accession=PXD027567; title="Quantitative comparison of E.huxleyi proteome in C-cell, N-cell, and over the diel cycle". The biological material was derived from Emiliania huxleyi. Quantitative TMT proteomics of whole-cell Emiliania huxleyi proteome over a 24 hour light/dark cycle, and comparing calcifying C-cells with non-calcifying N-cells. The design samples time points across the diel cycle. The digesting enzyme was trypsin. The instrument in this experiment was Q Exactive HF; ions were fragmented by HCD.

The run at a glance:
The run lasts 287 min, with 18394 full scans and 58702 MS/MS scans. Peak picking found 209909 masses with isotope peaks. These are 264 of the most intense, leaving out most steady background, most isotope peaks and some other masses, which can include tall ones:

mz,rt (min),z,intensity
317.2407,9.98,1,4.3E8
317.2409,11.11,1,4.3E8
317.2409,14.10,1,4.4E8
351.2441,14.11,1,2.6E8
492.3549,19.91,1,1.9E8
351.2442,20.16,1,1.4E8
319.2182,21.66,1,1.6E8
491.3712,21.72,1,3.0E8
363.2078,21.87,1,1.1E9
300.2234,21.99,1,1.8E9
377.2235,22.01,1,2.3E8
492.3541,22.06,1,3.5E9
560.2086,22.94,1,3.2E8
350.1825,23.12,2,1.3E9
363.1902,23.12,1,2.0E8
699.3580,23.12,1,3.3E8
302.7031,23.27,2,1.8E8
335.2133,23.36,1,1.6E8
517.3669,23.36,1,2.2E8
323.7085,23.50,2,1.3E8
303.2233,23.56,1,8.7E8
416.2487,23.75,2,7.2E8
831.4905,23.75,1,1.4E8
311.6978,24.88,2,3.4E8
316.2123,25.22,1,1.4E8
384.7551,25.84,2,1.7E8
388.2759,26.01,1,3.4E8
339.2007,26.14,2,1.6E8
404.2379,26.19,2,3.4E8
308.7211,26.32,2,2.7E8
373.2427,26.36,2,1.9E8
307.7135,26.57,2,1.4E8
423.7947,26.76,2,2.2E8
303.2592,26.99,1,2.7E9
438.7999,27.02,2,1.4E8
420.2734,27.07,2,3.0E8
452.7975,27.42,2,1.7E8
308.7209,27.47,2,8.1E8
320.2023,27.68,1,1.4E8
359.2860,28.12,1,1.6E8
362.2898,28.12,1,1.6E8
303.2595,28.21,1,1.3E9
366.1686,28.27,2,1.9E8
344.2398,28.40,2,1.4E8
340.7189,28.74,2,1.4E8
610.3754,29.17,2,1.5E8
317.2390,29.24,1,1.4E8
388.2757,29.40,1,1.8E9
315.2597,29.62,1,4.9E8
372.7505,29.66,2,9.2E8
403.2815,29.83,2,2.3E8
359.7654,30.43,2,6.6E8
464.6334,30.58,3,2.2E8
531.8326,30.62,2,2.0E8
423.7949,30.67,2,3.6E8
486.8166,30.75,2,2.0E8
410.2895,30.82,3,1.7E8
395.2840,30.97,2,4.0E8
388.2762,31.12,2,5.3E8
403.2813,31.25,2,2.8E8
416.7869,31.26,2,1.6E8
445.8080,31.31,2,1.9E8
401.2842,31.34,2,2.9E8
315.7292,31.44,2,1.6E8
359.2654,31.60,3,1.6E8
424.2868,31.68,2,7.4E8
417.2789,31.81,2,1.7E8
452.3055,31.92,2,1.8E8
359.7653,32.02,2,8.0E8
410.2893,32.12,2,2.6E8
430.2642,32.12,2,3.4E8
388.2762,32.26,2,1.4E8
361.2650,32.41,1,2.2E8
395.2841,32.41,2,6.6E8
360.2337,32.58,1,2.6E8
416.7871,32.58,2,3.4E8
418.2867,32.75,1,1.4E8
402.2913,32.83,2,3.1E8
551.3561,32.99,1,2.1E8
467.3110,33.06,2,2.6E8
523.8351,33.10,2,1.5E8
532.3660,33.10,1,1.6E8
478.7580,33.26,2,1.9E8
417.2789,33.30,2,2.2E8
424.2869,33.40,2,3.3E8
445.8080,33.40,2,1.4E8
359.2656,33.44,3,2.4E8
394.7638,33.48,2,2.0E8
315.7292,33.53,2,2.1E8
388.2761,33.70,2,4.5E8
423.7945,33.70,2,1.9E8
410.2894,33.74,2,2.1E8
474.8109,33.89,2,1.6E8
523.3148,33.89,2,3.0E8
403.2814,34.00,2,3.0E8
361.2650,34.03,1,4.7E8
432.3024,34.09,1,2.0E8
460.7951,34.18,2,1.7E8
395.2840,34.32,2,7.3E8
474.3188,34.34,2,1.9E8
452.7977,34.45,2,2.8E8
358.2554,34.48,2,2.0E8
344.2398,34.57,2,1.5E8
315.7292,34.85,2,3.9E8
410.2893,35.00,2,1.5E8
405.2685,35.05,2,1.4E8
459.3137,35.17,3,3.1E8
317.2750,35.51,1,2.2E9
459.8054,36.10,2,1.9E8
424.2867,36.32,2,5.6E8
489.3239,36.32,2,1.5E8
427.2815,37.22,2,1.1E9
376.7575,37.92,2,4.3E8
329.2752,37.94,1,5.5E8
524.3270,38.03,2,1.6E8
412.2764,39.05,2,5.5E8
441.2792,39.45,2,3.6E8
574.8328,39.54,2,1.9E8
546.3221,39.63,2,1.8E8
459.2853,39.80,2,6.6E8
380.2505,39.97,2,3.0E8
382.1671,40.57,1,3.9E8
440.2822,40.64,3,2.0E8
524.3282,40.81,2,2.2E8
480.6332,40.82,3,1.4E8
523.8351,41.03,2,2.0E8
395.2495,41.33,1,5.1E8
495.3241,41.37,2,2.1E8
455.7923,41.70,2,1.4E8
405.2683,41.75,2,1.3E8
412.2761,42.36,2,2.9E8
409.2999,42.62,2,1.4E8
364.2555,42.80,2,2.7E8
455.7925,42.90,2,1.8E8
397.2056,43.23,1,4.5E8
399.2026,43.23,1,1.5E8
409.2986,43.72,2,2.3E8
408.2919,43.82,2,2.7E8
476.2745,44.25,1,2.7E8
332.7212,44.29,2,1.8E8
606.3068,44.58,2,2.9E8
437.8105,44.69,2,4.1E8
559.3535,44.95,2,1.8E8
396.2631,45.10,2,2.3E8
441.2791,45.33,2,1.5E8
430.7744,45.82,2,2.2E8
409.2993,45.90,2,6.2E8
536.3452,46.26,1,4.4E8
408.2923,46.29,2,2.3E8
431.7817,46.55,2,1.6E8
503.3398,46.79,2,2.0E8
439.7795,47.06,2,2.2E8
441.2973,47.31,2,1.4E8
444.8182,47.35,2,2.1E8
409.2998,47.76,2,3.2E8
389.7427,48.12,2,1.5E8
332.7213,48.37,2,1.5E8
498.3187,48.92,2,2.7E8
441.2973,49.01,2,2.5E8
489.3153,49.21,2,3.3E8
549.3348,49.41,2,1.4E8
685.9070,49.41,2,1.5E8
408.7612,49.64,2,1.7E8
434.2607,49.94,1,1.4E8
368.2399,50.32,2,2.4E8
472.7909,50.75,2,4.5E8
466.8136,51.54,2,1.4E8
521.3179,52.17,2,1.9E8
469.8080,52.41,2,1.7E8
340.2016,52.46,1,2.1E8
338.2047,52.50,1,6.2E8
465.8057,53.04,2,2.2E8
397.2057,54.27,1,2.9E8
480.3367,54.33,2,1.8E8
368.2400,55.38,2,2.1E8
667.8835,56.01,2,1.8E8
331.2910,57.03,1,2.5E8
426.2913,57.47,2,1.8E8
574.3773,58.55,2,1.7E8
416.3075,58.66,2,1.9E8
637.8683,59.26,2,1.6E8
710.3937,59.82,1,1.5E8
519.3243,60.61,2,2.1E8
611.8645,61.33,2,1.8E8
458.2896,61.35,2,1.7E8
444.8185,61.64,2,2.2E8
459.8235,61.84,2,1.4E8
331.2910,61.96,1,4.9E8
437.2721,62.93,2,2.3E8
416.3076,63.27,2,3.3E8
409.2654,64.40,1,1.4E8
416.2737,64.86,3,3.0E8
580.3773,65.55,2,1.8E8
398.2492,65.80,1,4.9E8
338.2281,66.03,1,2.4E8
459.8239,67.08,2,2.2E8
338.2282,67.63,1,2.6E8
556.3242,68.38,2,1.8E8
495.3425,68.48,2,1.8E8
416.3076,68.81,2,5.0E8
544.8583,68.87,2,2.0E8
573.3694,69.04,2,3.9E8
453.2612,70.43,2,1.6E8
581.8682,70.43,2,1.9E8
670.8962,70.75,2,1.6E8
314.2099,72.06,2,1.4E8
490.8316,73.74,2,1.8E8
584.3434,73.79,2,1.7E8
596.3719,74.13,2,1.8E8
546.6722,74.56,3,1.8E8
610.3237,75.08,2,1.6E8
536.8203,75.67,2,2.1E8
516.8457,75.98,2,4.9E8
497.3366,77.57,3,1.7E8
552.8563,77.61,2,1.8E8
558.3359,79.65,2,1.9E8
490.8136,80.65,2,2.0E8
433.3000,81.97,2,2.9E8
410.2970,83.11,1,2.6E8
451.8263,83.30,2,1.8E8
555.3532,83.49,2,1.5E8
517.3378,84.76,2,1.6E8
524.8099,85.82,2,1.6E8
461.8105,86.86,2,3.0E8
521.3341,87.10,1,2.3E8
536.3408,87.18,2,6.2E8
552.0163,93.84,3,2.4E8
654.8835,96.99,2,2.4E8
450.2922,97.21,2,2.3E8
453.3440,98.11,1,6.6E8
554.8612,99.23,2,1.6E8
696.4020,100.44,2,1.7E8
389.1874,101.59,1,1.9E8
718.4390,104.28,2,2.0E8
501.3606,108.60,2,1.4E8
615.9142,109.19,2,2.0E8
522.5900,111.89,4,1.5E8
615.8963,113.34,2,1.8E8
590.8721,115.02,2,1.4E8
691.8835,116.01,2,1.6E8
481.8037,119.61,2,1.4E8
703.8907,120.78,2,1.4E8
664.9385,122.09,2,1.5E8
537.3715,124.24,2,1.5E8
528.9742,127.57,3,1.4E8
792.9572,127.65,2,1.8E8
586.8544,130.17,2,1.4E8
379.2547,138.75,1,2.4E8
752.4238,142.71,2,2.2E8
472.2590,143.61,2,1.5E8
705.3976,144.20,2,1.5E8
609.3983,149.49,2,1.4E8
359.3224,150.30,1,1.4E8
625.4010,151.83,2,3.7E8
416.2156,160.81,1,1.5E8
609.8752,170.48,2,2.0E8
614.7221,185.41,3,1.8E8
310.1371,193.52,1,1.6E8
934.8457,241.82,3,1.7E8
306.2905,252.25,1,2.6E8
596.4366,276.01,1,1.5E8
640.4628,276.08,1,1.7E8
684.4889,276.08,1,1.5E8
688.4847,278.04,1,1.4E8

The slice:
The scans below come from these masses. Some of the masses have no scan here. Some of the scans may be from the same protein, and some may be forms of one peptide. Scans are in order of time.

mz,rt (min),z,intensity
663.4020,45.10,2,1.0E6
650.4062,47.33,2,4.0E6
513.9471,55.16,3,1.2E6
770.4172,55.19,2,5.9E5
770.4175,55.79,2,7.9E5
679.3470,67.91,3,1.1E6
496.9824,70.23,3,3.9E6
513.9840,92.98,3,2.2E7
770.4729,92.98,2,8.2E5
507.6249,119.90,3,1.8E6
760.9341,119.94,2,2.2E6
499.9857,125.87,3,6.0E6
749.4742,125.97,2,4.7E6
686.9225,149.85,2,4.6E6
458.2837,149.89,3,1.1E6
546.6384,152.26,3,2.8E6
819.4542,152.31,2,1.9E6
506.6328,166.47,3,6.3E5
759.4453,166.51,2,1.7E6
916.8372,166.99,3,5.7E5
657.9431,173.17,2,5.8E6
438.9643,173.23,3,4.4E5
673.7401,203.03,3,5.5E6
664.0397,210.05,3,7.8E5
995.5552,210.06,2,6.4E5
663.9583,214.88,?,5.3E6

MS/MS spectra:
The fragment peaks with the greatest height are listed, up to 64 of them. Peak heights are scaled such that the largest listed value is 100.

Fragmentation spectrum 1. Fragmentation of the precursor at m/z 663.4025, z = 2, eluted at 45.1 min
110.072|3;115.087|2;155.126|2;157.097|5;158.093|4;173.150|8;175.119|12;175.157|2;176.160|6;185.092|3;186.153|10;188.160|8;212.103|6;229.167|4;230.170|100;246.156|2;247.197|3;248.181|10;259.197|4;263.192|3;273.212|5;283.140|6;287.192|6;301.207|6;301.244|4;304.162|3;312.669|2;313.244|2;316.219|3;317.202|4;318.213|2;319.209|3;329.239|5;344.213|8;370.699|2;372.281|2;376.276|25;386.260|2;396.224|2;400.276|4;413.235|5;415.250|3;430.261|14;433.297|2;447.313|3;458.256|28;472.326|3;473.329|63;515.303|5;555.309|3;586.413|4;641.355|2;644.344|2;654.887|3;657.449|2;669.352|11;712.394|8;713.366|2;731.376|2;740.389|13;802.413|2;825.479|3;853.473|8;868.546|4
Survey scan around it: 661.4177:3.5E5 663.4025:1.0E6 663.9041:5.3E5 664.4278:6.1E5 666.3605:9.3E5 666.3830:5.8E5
Annotated peaks: NP internal at 212.103, cleaved tag at 230.170, a1 at 259.197, PNA internal at 283.140, b1 at 287.192, a2 at 316.219, b2 at 344.213, y1 at 376.276, PNAL internal at 396.224, a3 at 430.261, b3 at 458.256, y2 at 473.329, b4 at 555.309, y3 at 586.413, a5 at 641.355, precursor-NH3^2 at 654.887, y4 at 657.449, b5 at 669.352, a6 at 712.394, b6 at 740.389, a7 at 825.479, b7 at 853.473, y6 at 868.546
Suggested sequence: [TMT6plex]-GGNPNALPK[TMT6plex], high, 99%
From: Leucine-rich repeat-containing N-terminal plant-type domain-containing protein (EMIHUDRAFT_465079, R1DA53)

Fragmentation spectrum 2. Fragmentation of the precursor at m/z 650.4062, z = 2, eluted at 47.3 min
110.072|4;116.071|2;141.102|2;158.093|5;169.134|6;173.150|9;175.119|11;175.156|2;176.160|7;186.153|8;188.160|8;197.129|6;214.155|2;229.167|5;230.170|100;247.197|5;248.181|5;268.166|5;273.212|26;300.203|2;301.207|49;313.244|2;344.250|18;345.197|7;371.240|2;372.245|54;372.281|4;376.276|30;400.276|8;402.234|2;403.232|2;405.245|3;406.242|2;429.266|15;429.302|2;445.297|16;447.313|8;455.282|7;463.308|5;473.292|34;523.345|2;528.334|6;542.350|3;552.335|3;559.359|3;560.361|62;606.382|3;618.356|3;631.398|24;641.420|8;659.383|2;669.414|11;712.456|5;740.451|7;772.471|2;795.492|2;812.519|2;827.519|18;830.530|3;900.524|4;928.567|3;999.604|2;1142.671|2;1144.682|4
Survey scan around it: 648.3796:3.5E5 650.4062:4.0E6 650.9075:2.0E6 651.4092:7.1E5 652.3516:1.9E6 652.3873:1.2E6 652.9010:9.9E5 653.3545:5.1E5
Annotated peaks: PV-CO internal at 169.134, PV internal at 197.129, cleaved tag at 230.170, PVA internal at 268.166, a1 at 273.212, b1 at 301.207, a2 at 344.250, b2 at 372.245, y1 at 376.276, a3 at 445.297, b3-H2O at 455.282, y2 at 463.308, b3 at 473.292, y3-H2O at 542.350, b4-H2O at 552.335, y3 at 560.361, y4 at 631.398, a5 at 641.420, b5 at 669.414, y5-H2O at 712.456, b6 at 740.451, y6 at 827.519, y7 at 928.567, y8 at 999.604
Suggested sequence: [TMT6plex]-AATPVAPSK[TMT6plex], high, 99%
From: Thioredoxin domain-containing protein (EMIHUDRAFT_447219, R1CRD4)

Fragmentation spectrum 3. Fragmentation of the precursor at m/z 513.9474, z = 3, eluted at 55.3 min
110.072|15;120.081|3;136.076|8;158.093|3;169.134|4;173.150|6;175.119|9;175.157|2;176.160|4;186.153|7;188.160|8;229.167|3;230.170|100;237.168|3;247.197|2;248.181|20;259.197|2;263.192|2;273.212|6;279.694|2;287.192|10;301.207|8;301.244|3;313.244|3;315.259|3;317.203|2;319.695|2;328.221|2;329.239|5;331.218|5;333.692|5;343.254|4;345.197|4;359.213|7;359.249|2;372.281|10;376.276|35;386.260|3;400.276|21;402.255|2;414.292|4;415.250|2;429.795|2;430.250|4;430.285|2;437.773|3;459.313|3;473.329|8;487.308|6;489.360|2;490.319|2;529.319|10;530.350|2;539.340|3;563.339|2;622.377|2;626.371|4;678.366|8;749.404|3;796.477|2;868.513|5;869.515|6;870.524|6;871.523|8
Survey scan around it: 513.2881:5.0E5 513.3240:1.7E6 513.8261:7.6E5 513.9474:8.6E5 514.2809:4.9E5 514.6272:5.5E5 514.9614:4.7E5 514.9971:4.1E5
Annotated peaks: Y immonium at 136.076, cleaved tag at 230.170, y2^2 at 237.168, a1 at 273.212, b1 at 301.207, y1-NH3 at 359.249, a2 at 372.281, y1 at 376.276, b2 at 400.276, y2 at 473.329, y3 at 530.350, b3 at 563.339, b4 at 678.366, b5 at 749.404
Suggested sequence: [TMT6plex]-AVYDAM[Oxidation]NGPK[TMT6plex], high, 99%
From: Leucine-rich repeat-containing N-terminal plant-type domain-containing protein (EMIHUDRAFT_465079, R1DA53)

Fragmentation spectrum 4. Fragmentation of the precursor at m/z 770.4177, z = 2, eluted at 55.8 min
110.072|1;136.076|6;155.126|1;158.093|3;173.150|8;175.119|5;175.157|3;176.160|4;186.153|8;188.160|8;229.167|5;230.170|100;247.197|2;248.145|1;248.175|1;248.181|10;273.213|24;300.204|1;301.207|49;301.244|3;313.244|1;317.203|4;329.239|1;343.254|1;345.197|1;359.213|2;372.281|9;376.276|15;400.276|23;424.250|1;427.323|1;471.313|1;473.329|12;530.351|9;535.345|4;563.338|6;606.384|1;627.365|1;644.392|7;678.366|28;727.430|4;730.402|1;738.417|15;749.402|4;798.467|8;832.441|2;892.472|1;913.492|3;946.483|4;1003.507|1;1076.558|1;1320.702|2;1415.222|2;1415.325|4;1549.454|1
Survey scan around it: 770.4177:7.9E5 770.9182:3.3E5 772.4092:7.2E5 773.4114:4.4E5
The same neutral mass as scan 3, in a different charge state and at about the same time. Recurring here: scan 3's b1, b2, b3, b4, b5, y1, y2 and y3.
Annotated peaks: Y immonium at 136.076, cleaved tag at 230.170, a1 at 273.213, b1 at 301.207, a2 at 372.281, y1 at 376.276, b2 at 400.276, y2 at 473.329, y3 at 530.351, a3 at 535.345, b3 at 563.338, y4-NH3 at 627.365, y4 at 644.392, b4 at 678.366, y5-CH4SO at 727.430, precursor-CH4SO^2 at 738.417, b5 at 749.402, y6-CH4SO at 798.467, b6-CH4SO at 832.441, y7-CH4SO at 913.492, b7-CH4SO at 946.483, b8-CH4SO at 1003.507, y8-CH4SO at 1076.558
Suggested sequence: [TMT6plex]-AVYDAM[Oxidation]NGPK[TMT6plex], high, 99%
From: Leucine-rich repeat-containing N-terminal plant-type domain-containing protein (EMIHUDRAFT_465079, R1DA53)

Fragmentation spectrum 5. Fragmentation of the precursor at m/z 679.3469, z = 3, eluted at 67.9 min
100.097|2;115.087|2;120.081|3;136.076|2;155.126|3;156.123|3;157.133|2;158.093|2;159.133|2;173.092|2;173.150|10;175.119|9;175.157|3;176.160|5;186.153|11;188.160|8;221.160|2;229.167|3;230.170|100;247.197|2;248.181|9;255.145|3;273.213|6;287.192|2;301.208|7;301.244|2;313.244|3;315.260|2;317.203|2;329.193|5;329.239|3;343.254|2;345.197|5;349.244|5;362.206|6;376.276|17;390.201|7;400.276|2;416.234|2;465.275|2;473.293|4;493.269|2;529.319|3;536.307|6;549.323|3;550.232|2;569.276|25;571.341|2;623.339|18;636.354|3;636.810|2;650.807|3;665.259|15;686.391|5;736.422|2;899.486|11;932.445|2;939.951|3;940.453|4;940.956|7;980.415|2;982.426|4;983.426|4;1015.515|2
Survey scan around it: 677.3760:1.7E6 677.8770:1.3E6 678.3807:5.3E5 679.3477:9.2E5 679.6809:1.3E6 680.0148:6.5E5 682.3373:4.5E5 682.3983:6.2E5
Annotated peaks: Y immonium at 136.076, cleaved tag at 230.170, a1 at 362.206, y1 at 376.276, b1 at 390.201, y2 at 536.307, b2 at 550.232, b5^2 at 569.276, y3 at 623.339, K[TMT6plex]DY internal at 636.354, b6^2 at 650.807, b3 at 665.259, y7^2 at 686.391, y4 at 736.422, y5 at 899.486
Suggested sequence: [TMT6plex]-C[Carbamidomethyl]C[Carbamidomethyl]DK[TMT6plex]DYISC[Carbamidomethyl]K[TMT6plex], high, 99%
From: Leucine-rich repeat-containing N-terminal plant-type domain-containing protein (EMIHUDRAFT_465079, R1DA53)

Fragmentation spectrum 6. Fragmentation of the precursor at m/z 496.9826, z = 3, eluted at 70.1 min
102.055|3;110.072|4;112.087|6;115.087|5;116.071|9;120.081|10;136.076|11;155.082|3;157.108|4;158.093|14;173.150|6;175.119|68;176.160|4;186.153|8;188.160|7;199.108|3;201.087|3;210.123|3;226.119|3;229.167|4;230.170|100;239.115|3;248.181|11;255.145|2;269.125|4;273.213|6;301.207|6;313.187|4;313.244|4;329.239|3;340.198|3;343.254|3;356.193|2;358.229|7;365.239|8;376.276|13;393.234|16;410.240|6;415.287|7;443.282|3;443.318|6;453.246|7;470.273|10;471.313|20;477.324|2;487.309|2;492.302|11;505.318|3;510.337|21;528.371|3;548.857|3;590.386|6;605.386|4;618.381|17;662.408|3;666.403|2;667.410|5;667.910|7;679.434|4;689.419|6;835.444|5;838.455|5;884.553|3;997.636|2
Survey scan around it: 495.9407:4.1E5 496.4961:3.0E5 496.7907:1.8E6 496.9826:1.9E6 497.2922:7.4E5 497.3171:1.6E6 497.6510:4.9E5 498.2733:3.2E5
Annotated peaks: R-NH3 immonium at 112.087, Y immonium at 136.076, y1-H2O at 157.108, y1-NH3 at 158.093, y1 at 175.119, cleaved tag at 230.170, y3-NH3 at 356.193, a1 at 365.239, b1 at 393.234, y4-NH3 at 453.246, y4 at 470.273, b2 at 492.302, b5^2 at 510.337, LGK[TMT6plex] internal at 528.371, y8^2 at 548.857, b3 at 605.386, b4 at 662.408, y6 at 884.553, y7 at 997.636
Suggested sequence: [TMT6plex]-YVLGK[TMT6plex]PPTR, high, 99%
From: Leucine-rich repeat-containing N-terminal plant-type domain-containing protein (EMIHUDRAFT_465079, R1DA53)

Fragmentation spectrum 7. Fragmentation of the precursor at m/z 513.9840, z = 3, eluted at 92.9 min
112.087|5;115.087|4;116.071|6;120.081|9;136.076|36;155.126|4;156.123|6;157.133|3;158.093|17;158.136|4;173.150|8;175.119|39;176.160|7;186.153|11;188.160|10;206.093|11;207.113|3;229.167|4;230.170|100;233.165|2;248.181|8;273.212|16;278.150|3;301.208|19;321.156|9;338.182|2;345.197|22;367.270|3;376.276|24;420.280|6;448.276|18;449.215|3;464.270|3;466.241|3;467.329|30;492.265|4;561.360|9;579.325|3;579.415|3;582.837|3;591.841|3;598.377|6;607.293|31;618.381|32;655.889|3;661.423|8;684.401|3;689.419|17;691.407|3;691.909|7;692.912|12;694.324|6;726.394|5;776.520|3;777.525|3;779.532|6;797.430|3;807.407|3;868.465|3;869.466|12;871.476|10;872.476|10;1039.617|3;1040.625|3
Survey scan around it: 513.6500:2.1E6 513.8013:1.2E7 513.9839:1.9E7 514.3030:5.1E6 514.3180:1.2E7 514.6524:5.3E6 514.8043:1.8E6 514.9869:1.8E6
Annotated peaks: F immonium at 120.081, cleaved tag at 230.170, b1 at 345.197, y2^2 at 367.270, y1 at 376.276, a2 at 464.270, y4^2 at 467.329, b2 at 492.265, b6^2 at 582.837, y6^2 at 598.377, b3 at 607.293, b4 at 694.324, b5 at 807.407
Suggested sequence: [TMT6plex]-DFDSLK[TMT6plex]K[TMT6plex], high, 99%
From: Thioredoxin domain-containing protein (EMIHUDRAFT_447219, R1CRD4)
Apparently also in the isolation window: [TMT6plex]-AFLGAYR, charge 2, m/z 513.80; its peaks: y1 at 175.119, y2 at 338.182, b2 at 448.276, y4 at 466.241, b3 at 561.360, y5 at 579.325, b4 at 618.381, b5 at 689.419, y6 at 726.394

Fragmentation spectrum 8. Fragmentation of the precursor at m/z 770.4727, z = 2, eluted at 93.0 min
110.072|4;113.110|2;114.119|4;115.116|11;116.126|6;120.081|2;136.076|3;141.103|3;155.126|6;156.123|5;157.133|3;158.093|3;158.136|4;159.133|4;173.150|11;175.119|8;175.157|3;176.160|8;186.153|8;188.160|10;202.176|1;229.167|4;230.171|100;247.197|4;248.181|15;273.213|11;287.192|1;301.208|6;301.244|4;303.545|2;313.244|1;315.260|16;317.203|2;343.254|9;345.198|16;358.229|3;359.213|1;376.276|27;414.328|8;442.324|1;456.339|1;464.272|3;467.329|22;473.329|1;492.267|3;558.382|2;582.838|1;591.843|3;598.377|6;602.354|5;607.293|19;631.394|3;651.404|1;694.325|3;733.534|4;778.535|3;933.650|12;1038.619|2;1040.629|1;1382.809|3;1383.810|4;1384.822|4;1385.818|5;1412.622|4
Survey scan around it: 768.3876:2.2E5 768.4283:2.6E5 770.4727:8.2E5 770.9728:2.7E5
The same neutral mass as scan 7, in a different charge state and at about the same time. The peaks in common include scan 7's b1, b2, b3, b4, b6^2, y1, y4^2 and y6^2.
Annotated peaks: F immonium at 120.081, cleaved tag at 230.171, a1 at 317.203, b1 at 345.198, y1 at 376.276, a2 at 464.272, y4^2 at 467.329, b2 at 492.267, SLK[TMT6plex] internal at 558.382, b6^2 at 582.838, y6^2 at 598.377, b3 at 607.293, b4 at 694.325, y2 at 733.534, y4 at 933.650
Suggested sequence: [TMT6plex]-DFDSLK[TMT6plex]K[TMT6plex], high, 99%
From: Thioredoxin domain-containing protein (EMIHUDRAFT_447219, R1CRD4)

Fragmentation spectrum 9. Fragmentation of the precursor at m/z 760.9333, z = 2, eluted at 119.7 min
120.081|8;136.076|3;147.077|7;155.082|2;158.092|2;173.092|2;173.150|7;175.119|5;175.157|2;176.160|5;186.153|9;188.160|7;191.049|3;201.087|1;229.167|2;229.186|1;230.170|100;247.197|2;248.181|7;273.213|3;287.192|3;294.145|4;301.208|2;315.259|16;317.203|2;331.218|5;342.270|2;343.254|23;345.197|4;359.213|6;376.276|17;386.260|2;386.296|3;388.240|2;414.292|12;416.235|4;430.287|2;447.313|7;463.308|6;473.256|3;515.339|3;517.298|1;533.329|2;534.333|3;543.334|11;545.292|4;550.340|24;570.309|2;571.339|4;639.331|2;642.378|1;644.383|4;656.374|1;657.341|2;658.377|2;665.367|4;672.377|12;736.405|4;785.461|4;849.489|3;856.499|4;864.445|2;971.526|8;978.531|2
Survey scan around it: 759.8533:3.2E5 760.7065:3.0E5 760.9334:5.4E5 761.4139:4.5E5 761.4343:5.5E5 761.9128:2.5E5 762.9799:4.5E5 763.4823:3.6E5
Annotated peaks: cleaved tag at 230.170, a1 at 315.259, b1 at 343.254, y1 at 376.276, a2 at 386.296, b2 at 414.292, y2 at 463.308, a3 at 515.339, b3 at 543.334, y3 at 550.340, a4 at 644.383, y4 at 665.367, b4 at 672.377, y5 at 736.405, b5 at 785.461, y6 at 849.489, b6 at 856.499, b7 at 971.526, y7 at 978.531
Suggested sequence: [TMT6plex]-LAEELADSSK[TMT6plex], high, 99%
From: Thioredoxin domain-containing protein (EMIHUDRAFT_447219, R1CRD4)

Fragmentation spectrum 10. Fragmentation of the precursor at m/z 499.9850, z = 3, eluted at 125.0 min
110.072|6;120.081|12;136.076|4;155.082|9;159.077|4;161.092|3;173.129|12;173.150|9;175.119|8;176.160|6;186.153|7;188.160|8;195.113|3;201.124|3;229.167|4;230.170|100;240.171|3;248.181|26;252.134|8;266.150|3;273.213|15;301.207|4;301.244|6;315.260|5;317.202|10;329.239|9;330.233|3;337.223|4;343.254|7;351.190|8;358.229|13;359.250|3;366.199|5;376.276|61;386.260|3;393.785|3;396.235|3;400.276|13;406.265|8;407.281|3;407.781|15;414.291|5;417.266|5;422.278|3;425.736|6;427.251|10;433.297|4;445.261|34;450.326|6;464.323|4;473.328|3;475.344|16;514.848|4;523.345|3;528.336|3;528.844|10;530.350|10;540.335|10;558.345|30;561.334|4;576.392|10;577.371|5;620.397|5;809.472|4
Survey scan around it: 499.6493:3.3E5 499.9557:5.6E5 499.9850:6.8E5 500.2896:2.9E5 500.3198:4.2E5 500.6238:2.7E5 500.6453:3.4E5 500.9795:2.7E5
Annotated peaks: cleaved tag at 230.170, PPG internal at 252.134, a1 at 330.233, b1 at 358.229, y1-NH3 at 359.250, y1 at 376.276, a2 at 417.266, y6^2 at 422.278, b2-H2O at 427.251, b2 at 445.261, y2 at 475.344, a3 at 530.350, b3-H2O at 540.335, b3 at 558.345, y3 at 576.392, b6 at 809.472
Suggested sequence: [TMT6plex]-QSLPPGLTVK[TMT6plex], high, 99%
From: 60S ribosomal protein L38 (EMIHUDRAFT_356928, R1BUR3)

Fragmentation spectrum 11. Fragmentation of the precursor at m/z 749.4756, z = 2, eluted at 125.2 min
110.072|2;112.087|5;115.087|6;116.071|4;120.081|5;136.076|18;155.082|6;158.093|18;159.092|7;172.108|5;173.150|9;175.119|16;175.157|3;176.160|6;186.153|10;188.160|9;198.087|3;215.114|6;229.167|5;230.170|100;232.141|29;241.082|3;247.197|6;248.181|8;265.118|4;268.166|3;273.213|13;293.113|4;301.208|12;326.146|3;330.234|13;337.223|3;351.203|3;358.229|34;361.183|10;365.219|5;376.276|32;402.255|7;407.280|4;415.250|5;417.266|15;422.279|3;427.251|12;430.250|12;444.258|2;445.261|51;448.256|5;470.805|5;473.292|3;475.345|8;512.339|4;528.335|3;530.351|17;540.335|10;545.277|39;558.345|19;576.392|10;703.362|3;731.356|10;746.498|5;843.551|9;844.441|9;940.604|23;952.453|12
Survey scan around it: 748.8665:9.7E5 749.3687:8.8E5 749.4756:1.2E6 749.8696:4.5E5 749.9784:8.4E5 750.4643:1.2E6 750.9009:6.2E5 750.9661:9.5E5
The same neutral mass as scan 10, in a different charge state and at about the same time. Shared peaks include that scan's b1, b2, b3, y1, y2, y3 and y6^2.
Annotated peaks: cleaved tag at 230.170, PGL internal at 268.166, a1 at 330.234, b1 at 358.229, LPPG internal at 365.219, y1 at 376.276, a2 at 417.266, y6^2 at 422.279, b2-H2O at 427.251, b2 at 445.261, y7^2 at 470.805, y2 at 475.345, a3 at 530.351, b3-H2O at 540.335, b3 at 558.345, y3 at 576.392, y5 at 746.498, y6 at 843.551, y7 at 940.604
Suggested sequence: [TMT6plex]-QSLPPGLTVK[TMT6plex], high, 99%
From: 60S ribosomal protein L38 (EMIHUDRAFT_356928, R1BUR3)
Apparently also in the isolation window: [TMT6plex]-AEDWLYEEGR, charge 2, m/z 748.87; its peaks: y1 at 175.119, y2 at 232.141, y3 at 361.183, b2 at 430.250, b3 at 545.277, b4 at 731.356, b5 at 844.441, y7 at 952.453

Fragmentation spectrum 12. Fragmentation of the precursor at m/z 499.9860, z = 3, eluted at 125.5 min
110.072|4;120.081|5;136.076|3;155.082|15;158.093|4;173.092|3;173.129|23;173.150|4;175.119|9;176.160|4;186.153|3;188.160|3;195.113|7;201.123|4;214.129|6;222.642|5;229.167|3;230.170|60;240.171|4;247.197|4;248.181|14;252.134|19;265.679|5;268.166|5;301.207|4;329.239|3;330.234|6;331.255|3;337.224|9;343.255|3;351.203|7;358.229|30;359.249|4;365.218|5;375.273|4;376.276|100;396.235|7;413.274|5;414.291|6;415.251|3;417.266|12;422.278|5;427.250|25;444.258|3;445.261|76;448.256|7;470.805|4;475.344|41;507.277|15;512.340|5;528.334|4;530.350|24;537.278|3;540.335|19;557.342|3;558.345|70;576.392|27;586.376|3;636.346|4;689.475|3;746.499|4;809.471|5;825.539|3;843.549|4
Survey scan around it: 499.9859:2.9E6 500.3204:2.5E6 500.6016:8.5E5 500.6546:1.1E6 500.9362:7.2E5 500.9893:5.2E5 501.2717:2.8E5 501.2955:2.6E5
Same neutral mass as scan 11, in a different charge state and at about the same time. Shared peaks include that scan's b3, y1, y2, y3, y5, y6, y6^2 and y7^2.
Annotated peaks: PG internal at 155.082, SL-CO internal at 173.129, PP internal at 195.113, SL internal at 201.123, cleaved tag at 230.170, PPG internal at 252.134, PGL internal at 268.166, a1 at 330.234, b1 at 358.229, y1-NH3 at 359.249, LPPG internal at 365.218, y1 at 376.276, y6-H2O^2 at 413.274, a2 at 417.266, y6^2 at 422.278, b2-H2O at 427.250, b2 at 445.261, y7^2 at 470.805, y2 at 475.344, a3 at 530.350, b3-H2O at 540.335, b3 at 558.345, y3 at 576.392, y4 at 689.475, y5 at 746.499, b6 at 809.471, y6-H2O at 825.539, y6 at 843.549
Suggested sequence: [TMT6plex]-QSLPPGLTVK[TMT6plex], high, 99%
From: 60S ribosomal protein L38 (EMIHUDRAFT_356928, R1BUR3)

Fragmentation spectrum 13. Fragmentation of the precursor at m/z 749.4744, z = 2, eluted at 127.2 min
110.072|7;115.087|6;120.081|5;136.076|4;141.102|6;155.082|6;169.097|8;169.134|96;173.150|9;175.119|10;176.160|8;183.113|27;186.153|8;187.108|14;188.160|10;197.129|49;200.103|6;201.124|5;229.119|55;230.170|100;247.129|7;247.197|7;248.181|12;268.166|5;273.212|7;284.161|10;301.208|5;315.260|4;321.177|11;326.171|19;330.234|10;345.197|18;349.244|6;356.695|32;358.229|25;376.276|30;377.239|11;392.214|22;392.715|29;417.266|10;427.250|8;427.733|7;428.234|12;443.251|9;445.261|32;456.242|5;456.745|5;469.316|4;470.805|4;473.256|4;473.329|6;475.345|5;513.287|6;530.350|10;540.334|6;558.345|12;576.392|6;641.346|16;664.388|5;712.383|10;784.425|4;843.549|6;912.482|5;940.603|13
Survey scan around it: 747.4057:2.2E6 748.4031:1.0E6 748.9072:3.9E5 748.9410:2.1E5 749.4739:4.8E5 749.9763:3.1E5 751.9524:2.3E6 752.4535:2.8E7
The same neutral mass as scan 10, at another charge, but 2 min later. Recurring here: scan 10's b1, b2, b3, y1, y2 and y3.
Annotated peaks: cleaved tag at 230.170, PGL internal at 268.166, a1 at 330.234, b1 at 358.229, y1 at 376.276, a2 at 417.266, b2-H2O at 427.250, b2-NH3 at 428.234, b2 at 445.261, y7^2 at 470.805, y2 at 475.345, a3 at 530.350, b3-H2O at 540.334, b3 at 558.345, y3 at 576.392, y6 at 843.549, y7 at 940.603
Suggested sequence: [TMT6plex]-QSLPPGLTVK[TMT6plex], high, 99%
From: 60S ribosomal protein L38 (EMIHUDRAFT_356928, R1BUR3)

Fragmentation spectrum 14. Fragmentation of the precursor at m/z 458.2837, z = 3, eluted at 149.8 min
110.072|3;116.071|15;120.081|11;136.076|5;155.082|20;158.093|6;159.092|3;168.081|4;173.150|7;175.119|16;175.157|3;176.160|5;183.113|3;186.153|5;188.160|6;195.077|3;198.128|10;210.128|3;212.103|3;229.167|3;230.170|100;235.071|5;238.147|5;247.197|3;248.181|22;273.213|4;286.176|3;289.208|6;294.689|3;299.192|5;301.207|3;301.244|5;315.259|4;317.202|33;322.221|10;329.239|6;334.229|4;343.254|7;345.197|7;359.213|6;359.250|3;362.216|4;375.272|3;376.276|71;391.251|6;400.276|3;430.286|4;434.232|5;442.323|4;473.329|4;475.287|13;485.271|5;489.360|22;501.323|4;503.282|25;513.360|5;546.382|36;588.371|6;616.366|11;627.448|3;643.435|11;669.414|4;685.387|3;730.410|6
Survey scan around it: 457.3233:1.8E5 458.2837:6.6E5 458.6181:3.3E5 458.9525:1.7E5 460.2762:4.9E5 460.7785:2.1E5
Annotated peaks: PG internal at 155.082, W immonium at 159.092, NP internal at 212.103, cleaved tag at 230.170, a1 at 289.208, b1 at 317.202, y4^2 at 322.221, y1-NH3 at 359.250, y1 at 376.276, a2 at 475.287, b2-H2O at 485.271, y2 at 489.360, b2 at 503.282, y3 at 546.382, a3 at 588.371, b3 at 616.366, y4 at 643.435, b4 at 730.410
Suggested sequence: [TMT6plex]-SWLNPGIK[TMT6plex], high, 99%
From: Leucine-rich repeat-containing N-terminal plant-type domain-containing protein (EMIHUDRAFT_465079, R1DA53)

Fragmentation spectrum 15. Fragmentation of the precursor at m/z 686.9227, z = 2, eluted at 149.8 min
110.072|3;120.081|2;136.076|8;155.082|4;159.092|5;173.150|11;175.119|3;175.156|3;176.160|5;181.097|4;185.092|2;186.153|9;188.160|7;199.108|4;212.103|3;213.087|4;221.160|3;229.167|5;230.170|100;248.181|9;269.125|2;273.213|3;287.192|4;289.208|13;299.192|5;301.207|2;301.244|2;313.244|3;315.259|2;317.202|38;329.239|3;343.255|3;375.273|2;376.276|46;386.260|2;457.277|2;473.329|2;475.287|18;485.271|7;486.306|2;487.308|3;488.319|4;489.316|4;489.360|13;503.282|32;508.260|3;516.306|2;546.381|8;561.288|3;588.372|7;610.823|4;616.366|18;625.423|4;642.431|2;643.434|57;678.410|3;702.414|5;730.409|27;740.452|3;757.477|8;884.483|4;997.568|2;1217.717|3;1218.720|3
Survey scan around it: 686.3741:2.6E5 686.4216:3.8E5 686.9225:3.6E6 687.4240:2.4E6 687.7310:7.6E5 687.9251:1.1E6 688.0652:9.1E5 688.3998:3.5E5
Same neutral mass as scan 14, at another charge and at about the same time. Recurring here: that scan's b1, b2, b3, b4, y1, y2, y3 and y4.
Annotated peaks: PG internal at 155.082, W immonium at 159.092, NP internal at 212.103, cleaved tag at 230.170, NPG internal at 269.125, a1 at 289.208, b1 at 317.202, y1 at 376.276, a2 at 475.287, b2-H2O at 485.271, y2 at 489.360, b2 at 503.282, y3 at 546.381, a3 at 588.372, b3 at 616.366, y4-H2O at 625.423, y4 at 643.434, precursor-NH3^2 at 678.410, a4 at 702.414, b4 at 730.409, y5-NH3 at 740.452, y5 at 757.477, b6 at 884.483, b7 at 997.568
Suggested sequence: [TMT6plex]-SWLNPGIK[TMT6plex], high, 99%
From: Leucine-rich repeat-containing N-terminal plant-type domain-containing protein (EMIHUDRAFT_465079, R1DA53)

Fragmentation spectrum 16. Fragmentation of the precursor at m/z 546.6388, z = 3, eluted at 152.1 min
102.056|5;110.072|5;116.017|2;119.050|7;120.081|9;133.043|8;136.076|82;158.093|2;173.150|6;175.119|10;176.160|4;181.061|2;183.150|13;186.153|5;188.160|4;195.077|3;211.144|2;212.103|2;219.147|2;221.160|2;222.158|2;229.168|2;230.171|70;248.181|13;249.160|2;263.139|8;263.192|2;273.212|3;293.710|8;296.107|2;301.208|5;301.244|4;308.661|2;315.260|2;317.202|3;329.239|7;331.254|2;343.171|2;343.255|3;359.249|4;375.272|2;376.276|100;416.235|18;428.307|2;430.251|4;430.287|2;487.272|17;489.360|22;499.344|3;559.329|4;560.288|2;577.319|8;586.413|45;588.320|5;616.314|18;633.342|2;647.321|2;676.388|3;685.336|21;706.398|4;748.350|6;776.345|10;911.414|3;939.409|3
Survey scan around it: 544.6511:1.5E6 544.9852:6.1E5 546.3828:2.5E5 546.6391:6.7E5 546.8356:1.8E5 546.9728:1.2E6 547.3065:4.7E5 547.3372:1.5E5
Annotated peaks: E immonium at 102.056, C(cam) immonium at 133.043, Y immonium at 136.076, IP-CO internal at 183.150, IP internal at 211.144, cleaved tag at 230.171, a1 at 273.212, y3^2 at 293.710, b1 at 301.208, y1-NH3 at 359.249, y1 at 376.276, b2 at 416.235, b3 at 487.272, y2 at 489.360, y3 at 586.413, a4 at 588.320, b4 at 616.314, a5 at 748.350, b5 at 776.345, a6 at 911.414, b6 at 939.409
Suggested sequence: [TMT6plex]-ADAEC[Carbamidomethyl]YIPLK[TMT6plex], high, 99%
From: Leucine-rich repeat-containing N-terminal plant-type domain-containing protein (EMIHUDRAFT_465079, R1DA53)

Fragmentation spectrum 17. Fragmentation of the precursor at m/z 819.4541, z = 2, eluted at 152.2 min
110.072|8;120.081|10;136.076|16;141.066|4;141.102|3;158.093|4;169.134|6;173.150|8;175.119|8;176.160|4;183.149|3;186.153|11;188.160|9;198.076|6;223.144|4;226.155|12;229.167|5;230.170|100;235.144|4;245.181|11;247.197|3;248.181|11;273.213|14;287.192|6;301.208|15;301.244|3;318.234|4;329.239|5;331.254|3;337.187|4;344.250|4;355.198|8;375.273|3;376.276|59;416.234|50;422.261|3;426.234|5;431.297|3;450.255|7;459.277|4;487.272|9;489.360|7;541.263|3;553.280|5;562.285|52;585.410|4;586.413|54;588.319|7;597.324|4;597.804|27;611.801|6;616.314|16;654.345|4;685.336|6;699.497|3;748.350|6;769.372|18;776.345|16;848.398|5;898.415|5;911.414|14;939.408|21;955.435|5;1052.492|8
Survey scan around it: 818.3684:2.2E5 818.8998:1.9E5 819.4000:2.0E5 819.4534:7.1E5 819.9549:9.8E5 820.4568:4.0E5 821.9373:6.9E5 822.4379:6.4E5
Same neutral mass as scan 16, in a different charge state and at about the same time. Shared peaks include that scan's b2, b3, b4, b5, b6, y1, y2 and y3.
Annotated peaks: Y immonium at 136.076, cleaved tag at 230.170, a1 at 273.213, b1 at 301.208, y1 at 376.276, b2 at 416.234, a3 at 459.277, b3 at 487.272, y2 at 489.360, y3 at 586.413, a4 at 588.319, b4 at 616.314, y4 at 699.497, a5 at 748.350, b5 at 776.345, a6 at 911.414, b6 at 939.408, b7 at 1052.492
Suggested sequence: [TMT6plex]-ADAEC[Carbamidomethyl]YIPLK[TMT6plex], high, 99%
From: Leucine-rich repeat-containing N-terminal plant-type domain-containing protein (EMIHUDRAFT_465079, R1DA53)

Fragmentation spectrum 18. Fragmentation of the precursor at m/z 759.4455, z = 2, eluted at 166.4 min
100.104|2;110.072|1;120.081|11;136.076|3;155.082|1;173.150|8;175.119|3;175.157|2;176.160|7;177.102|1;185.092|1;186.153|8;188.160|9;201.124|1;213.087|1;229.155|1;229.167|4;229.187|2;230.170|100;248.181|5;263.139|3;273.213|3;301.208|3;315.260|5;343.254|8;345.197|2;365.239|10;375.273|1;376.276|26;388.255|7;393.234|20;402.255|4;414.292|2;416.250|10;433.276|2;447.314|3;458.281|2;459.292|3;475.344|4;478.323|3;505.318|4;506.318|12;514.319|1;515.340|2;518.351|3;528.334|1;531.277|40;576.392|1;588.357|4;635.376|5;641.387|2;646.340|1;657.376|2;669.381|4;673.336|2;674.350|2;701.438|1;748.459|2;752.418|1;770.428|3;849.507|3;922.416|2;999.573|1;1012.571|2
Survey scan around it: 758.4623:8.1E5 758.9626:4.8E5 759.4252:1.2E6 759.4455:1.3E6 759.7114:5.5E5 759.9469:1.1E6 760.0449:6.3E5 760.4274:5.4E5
Annotated peaks: Y immonium at 136.076, cleaved tag at 230.170, a1 at 365.239, y1 at 376.276, b1 at 393.234, y5-H2O^2 at 416.250, y2 at 475.344, a2 at 478.323, b2 at 506.318, y3 at 635.376, a3 at 641.387, b3 at 669.381, y4 at 748.459, b4-H2O at 752.418, b4 at 770.428, y5 at 849.507, y6 at 1012.571
Suggested sequence: [TMT6plex]-YLYTLC[Carbamidomethyl]VK[TMT6plex], high, 99%
From: 60S ribosomal protein L38 (EMIHUDRAFT_356928, R1BUR3)

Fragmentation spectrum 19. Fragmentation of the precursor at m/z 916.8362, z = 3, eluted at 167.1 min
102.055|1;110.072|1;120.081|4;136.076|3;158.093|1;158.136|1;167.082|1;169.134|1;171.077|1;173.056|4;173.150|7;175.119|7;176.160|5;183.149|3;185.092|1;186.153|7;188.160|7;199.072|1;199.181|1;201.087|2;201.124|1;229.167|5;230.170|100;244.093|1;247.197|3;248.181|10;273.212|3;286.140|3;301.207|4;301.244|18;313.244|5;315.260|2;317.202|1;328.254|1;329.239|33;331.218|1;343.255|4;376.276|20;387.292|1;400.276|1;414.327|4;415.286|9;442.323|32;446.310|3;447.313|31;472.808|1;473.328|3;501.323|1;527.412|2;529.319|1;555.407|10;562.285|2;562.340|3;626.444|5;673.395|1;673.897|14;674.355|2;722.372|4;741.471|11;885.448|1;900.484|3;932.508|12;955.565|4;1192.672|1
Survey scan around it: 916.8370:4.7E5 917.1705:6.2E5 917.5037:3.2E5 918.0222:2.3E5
Annotated peaks: DG internal at 173.056, cleaved tag at 230.170, ADG internal at 244.093, ADV internal at 286.140, a1 at 301.244, b1 at 329.239, y1 at 376.276, GK[TMT6plex]-CO internal at 387.292, a2 at 414.327, GK[TMT6plex] internal at 415.286, b2 at 442.323, y2 at 447.313, a3 at 527.412, b3 at 555.407, y3 at 562.340, b4 at 626.444, y8^2 at 673.897, y4 at 722.372, b5 at 741.471, b13-NH3^2 at 900.484, y6 at 932.508, b7 at 955.565
Suggested sequence: [TMT6plex]-VLIADVDC[Carbamidomethyl]TADGK[TMT6plex]PLC[Carbamidomethyl]DAK[TMT6plex], high, 99%
From: Thioredoxin domain-containing protein (EMIHUDRAFT_447219, R1CRD4)

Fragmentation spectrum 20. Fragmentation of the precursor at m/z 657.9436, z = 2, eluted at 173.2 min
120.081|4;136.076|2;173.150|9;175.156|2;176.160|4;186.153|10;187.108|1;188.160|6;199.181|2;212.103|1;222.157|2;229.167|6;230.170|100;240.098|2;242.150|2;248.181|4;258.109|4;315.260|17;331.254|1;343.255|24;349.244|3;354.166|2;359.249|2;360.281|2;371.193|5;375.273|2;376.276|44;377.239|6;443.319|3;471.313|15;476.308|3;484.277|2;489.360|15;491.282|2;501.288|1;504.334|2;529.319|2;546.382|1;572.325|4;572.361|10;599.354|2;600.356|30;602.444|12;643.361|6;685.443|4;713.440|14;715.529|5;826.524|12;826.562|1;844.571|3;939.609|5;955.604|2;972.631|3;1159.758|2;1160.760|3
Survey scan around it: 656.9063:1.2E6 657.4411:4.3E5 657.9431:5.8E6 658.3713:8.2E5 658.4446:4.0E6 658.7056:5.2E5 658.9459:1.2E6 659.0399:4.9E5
Annotated peaks: cleaved tag at 230.170, QE-H2O internal at 240.098, QE internal at 258.109, a1 at 315.260, b1 at 343.255, y1-NH3 at 359.249, QEI internal at 371.193, y1 at 376.276, a2 at 443.319, b2 at 471.313, QEIL internal at 484.277, y2 at 489.360, a3 at 572.361, b3 at 600.356, y3 at 602.444, a4 at 685.443, b4 at 713.440, y4 at 715.529, b5 at 826.524, y5-H2O at 826.562, y5 at 844.571, b6 at 939.609, y6-NH3 at 955.604, y6 at 972.631
Suggested sequence: [TMT6plex]-LQEILIK[TMT6plex], high, 98%
From: Leucine-rich repeat-containing N-terminal plant-type domain-containing protein (EMIHUDRAFT_465079, R1DA53)

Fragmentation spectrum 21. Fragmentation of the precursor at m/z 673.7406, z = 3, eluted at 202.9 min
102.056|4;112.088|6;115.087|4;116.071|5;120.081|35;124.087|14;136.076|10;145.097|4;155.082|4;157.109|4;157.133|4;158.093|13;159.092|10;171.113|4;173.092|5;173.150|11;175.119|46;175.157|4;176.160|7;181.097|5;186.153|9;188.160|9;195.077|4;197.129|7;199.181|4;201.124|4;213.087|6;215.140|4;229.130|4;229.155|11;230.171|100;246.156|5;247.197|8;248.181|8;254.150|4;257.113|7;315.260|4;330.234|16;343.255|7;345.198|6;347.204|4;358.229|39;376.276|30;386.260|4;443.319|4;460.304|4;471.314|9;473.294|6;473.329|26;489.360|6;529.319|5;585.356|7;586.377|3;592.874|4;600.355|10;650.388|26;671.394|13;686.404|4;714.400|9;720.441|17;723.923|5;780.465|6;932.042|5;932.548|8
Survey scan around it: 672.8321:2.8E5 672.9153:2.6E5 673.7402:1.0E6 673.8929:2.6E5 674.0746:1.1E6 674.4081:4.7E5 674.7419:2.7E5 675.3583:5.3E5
Annotated peaks: E immonium at 102.056, R-NH3 immonium at 112.088, F immonium at 120.081, y1-H2O at 157.109, y1-NH3 at 158.093, y1 at 175.119, y2-NH3 at 229.130, cleaved tag at 230.171, y2 at 246.156, a1 at 330.234, y3 at 347.204, b1 at 358.229, a2 at 443.319, b2 at 471.314, b3 at 585.356, IK[TMT6plex]D internal at 586.377, b6^2 at 592.874, b7^2 at 650.388, a4 at 686.404, b4 at 714.400, y6 at 720.441, b8^2 at 723.923, b9^2 at 780.465
Suggested sequence: [TMT6plex]-QINEIK[TMT6plex]DFLLTAR, high, 99%
From: 60S ribosomal protein L38 (EMIHUDRAFT_356928, R1BUR3)

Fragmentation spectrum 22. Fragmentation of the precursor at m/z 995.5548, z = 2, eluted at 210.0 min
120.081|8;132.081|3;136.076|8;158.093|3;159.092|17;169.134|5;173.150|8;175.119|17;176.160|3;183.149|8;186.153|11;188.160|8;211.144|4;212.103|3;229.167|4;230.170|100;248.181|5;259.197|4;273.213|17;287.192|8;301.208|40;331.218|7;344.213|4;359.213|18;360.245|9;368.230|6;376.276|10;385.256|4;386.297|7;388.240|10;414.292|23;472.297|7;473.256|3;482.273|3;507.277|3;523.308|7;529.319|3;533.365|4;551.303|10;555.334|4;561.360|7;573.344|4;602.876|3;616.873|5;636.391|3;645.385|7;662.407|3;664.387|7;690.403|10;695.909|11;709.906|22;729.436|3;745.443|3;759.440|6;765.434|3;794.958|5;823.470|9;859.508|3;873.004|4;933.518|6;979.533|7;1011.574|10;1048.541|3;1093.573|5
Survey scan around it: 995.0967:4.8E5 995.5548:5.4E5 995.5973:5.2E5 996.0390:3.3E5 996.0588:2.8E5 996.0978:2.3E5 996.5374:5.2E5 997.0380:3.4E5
Annotated peaks: Y immonium at 136.076, y1-NH3 at 158.093, W immonium at 159.092, y1 at 175.119, cleaved tag at 230.170, a1 at 259.197, b1 at 287.192, a2 at 360.245, y3-NH3 at 368.230, y3 at 385.256, b2 at 388.240, y4-NH3 at 482.273, a3 at 523.308, b3 at 551.303, a4 at 636.391, b4 at 664.387, b5 at 765.434, b7 at 979.533, y8 at 1011.574, b8 at 1093.573
Suggested sequence: [TMT6plex]-GTYITVDNWIVNPIR, high, 99%
From: Leucine-rich repeat-containing N-terminal plant-type domain-containing protein (EMIHUDRAFT_465079, R1DA53)

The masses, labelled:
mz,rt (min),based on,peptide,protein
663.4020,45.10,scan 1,[TMT6plex]-GGNPNALPK[TMT6plex],Leucine-rich repeat-containing N-terminal plant-type domain-containing protein (R1DA53)
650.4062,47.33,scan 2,[TMT6plex]-AATPVAPSK[TMT6plex],Thioredoxin domain-containing protein (R1CRD4)
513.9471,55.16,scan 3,[TMT6plex]-AVYDAM[Oxidation]NGPK[TMT6plex],Leucine-rich repeat-containing N-terminal plant-type domain-containing protein (R1DA53)
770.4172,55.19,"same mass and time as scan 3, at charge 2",[TMT6plex]-AVYDAM[Oxidation]NGPK[TMT6plex],Leucine-rich repeat-containing N-terminal plant-type domain-containing protein (R1DA53)
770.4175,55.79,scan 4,[TMT6plex]-AVYDAM[Oxidation]NGPK[TMT6plex],Leucine-rich repeat-containing N-terminal plant-type domain-containing protein (R1DA53)
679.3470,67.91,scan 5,[TMT6plex]-C[Carbamidomethyl]C[Carbamidomethyl]DK[TMT6plex]DYISC[Carbamidomethyl]K[TMT6plex],Leucine-rich repeat-containing N-terminal plant-type domain-containing protein (R1DA53)
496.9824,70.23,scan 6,[TMT6plex]-YVLGK[TMT6plex]PPTR,Leucine-rich repeat-containing N-terminal plant-type domain-containing protein (R1DA53)
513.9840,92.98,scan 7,[TMT6plex]-DFDSLK[TMT6plex]K[TMT6plex],Thioredoxin domain-containing protein (R1CRD4)
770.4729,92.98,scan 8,[TMT6plex]-DFDSLK[TMT6plex]K[TMT6plex],Thioredoxin domain-containing protein (R1CRD4)
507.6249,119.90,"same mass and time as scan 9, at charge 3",[TMT6plex]-LAEELADSSK[TMT6plex],Thioredoxin domain-containing protein (R1CRD4)
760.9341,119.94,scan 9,[TMT6plex]-LAEELADSSK[TMT6plex],Thioredoxin domain-containing protein (R1CRD4)
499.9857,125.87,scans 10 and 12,[TMT6plex]-QSLPPGLTVK[TMT6plex],60S ribosomal protein L38 (R1BUR3)
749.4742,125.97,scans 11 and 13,[TMT6plex]-QSLPPGLTVK[TMT6plex],60S ribosomal protein L38 (R1BUR3)
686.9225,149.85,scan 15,[TMT6plex]-SWLNPGIK[TMT6plex],Leucine-rich repeat-containing N-terminal plant-type domain-containing protein (R1DA53)
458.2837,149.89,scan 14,[TMT6plex]-SWLNPGIK[TMT6plex],Leucine-rich repeat-containing N-terminal plant-type domain-containing protein (R1DA53)
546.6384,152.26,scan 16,[TMT6plex]-ADAEC[Carbamidomethyl]YIPLK[TMT6plex],Leucine-rich repeat-containing N-terminal plant-type domain-containing protein (R1DA53)
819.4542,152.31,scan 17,[TMT6plex]-ADAEC[Carbamidomethyl]YIPLK[TMT6plex],Leucine-rich repeat-containing N-terminal plant-type domain-containing protein (R1DA53)
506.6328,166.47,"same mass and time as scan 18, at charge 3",[TMT6plex]-YLYTLC[Carbamidomethyl]VK[TMT6plex],60S ribosomal protein L38 (R1BUR3)
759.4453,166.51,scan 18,[TMT6plex]-YLYTLC[Carbamidomethyl]VK[TMT6plex],60S ribosomal protein L38 (R1BUR3)
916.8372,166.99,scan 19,[TMT6plex]-VLIADVDC[Carbamidomethyl]TADGK[TMT6plex]PLC[Carbamidomethyl]DAK[TMT6plex],Thioredoxin domain-containing protein (R1CRD4)
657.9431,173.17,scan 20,[TMT6plex]-LQEILIK[TMT6plex],Leucine-rich repeat-containing N-terminal plant-type domain-containing protein (R1DA53)
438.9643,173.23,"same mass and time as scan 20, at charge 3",[TMT6plex]-LQEILIK[TMT6plex],Leucine-rich repeat-containing N-terminal plant-type domain-containing protein (R1DA53)
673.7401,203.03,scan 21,[TMT6plex]-QINEIK[TMT6plex]DFLLTAR,60S ribosomal protein L38 (R1BUR3)
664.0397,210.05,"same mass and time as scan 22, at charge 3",[TMT6plex]-GTYITVDNWIVNPIR,Leucine-rich repeat-containing N-terminal plant-type domain-containing protein (R1DA53)
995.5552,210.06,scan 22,[TMT6plex]-GTYITVDNWIVNPIR,Leucine-rich repeat-containing N-terminal plant-type domain-containing protein (R1DA53)
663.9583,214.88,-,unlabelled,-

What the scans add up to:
- Scans 1, 3, 4, 5, 6, 14, 15, 16, 17, 20 and 22: 8 peptides of Leucine-rich repeat-containing N-terminal plant-type domain-containing protein (EMIHUDRAFT_465079, R1DA53). These scans cover residues 30-49, 56-73, 230-244, 251-268 and 293-299 of its 348 residues.
- Scans 2, 7, 8, 9 and 19: 4 peptides of Thioredoxin domain-containing protein (EMIHUDRAFT_447219, R1CRD4). These scans cover residues 60-88, 114-120 and 208-216 of its 221 residues.
- Scans 10, 11, 12, 13, 18 and 21: 3 peptides of 60S ribosomal protein L38 (EMIHUDRAFT_356928, R1BUR3). These scans cover residues 3-15, 40-47 and 57-66 of its 68 residues.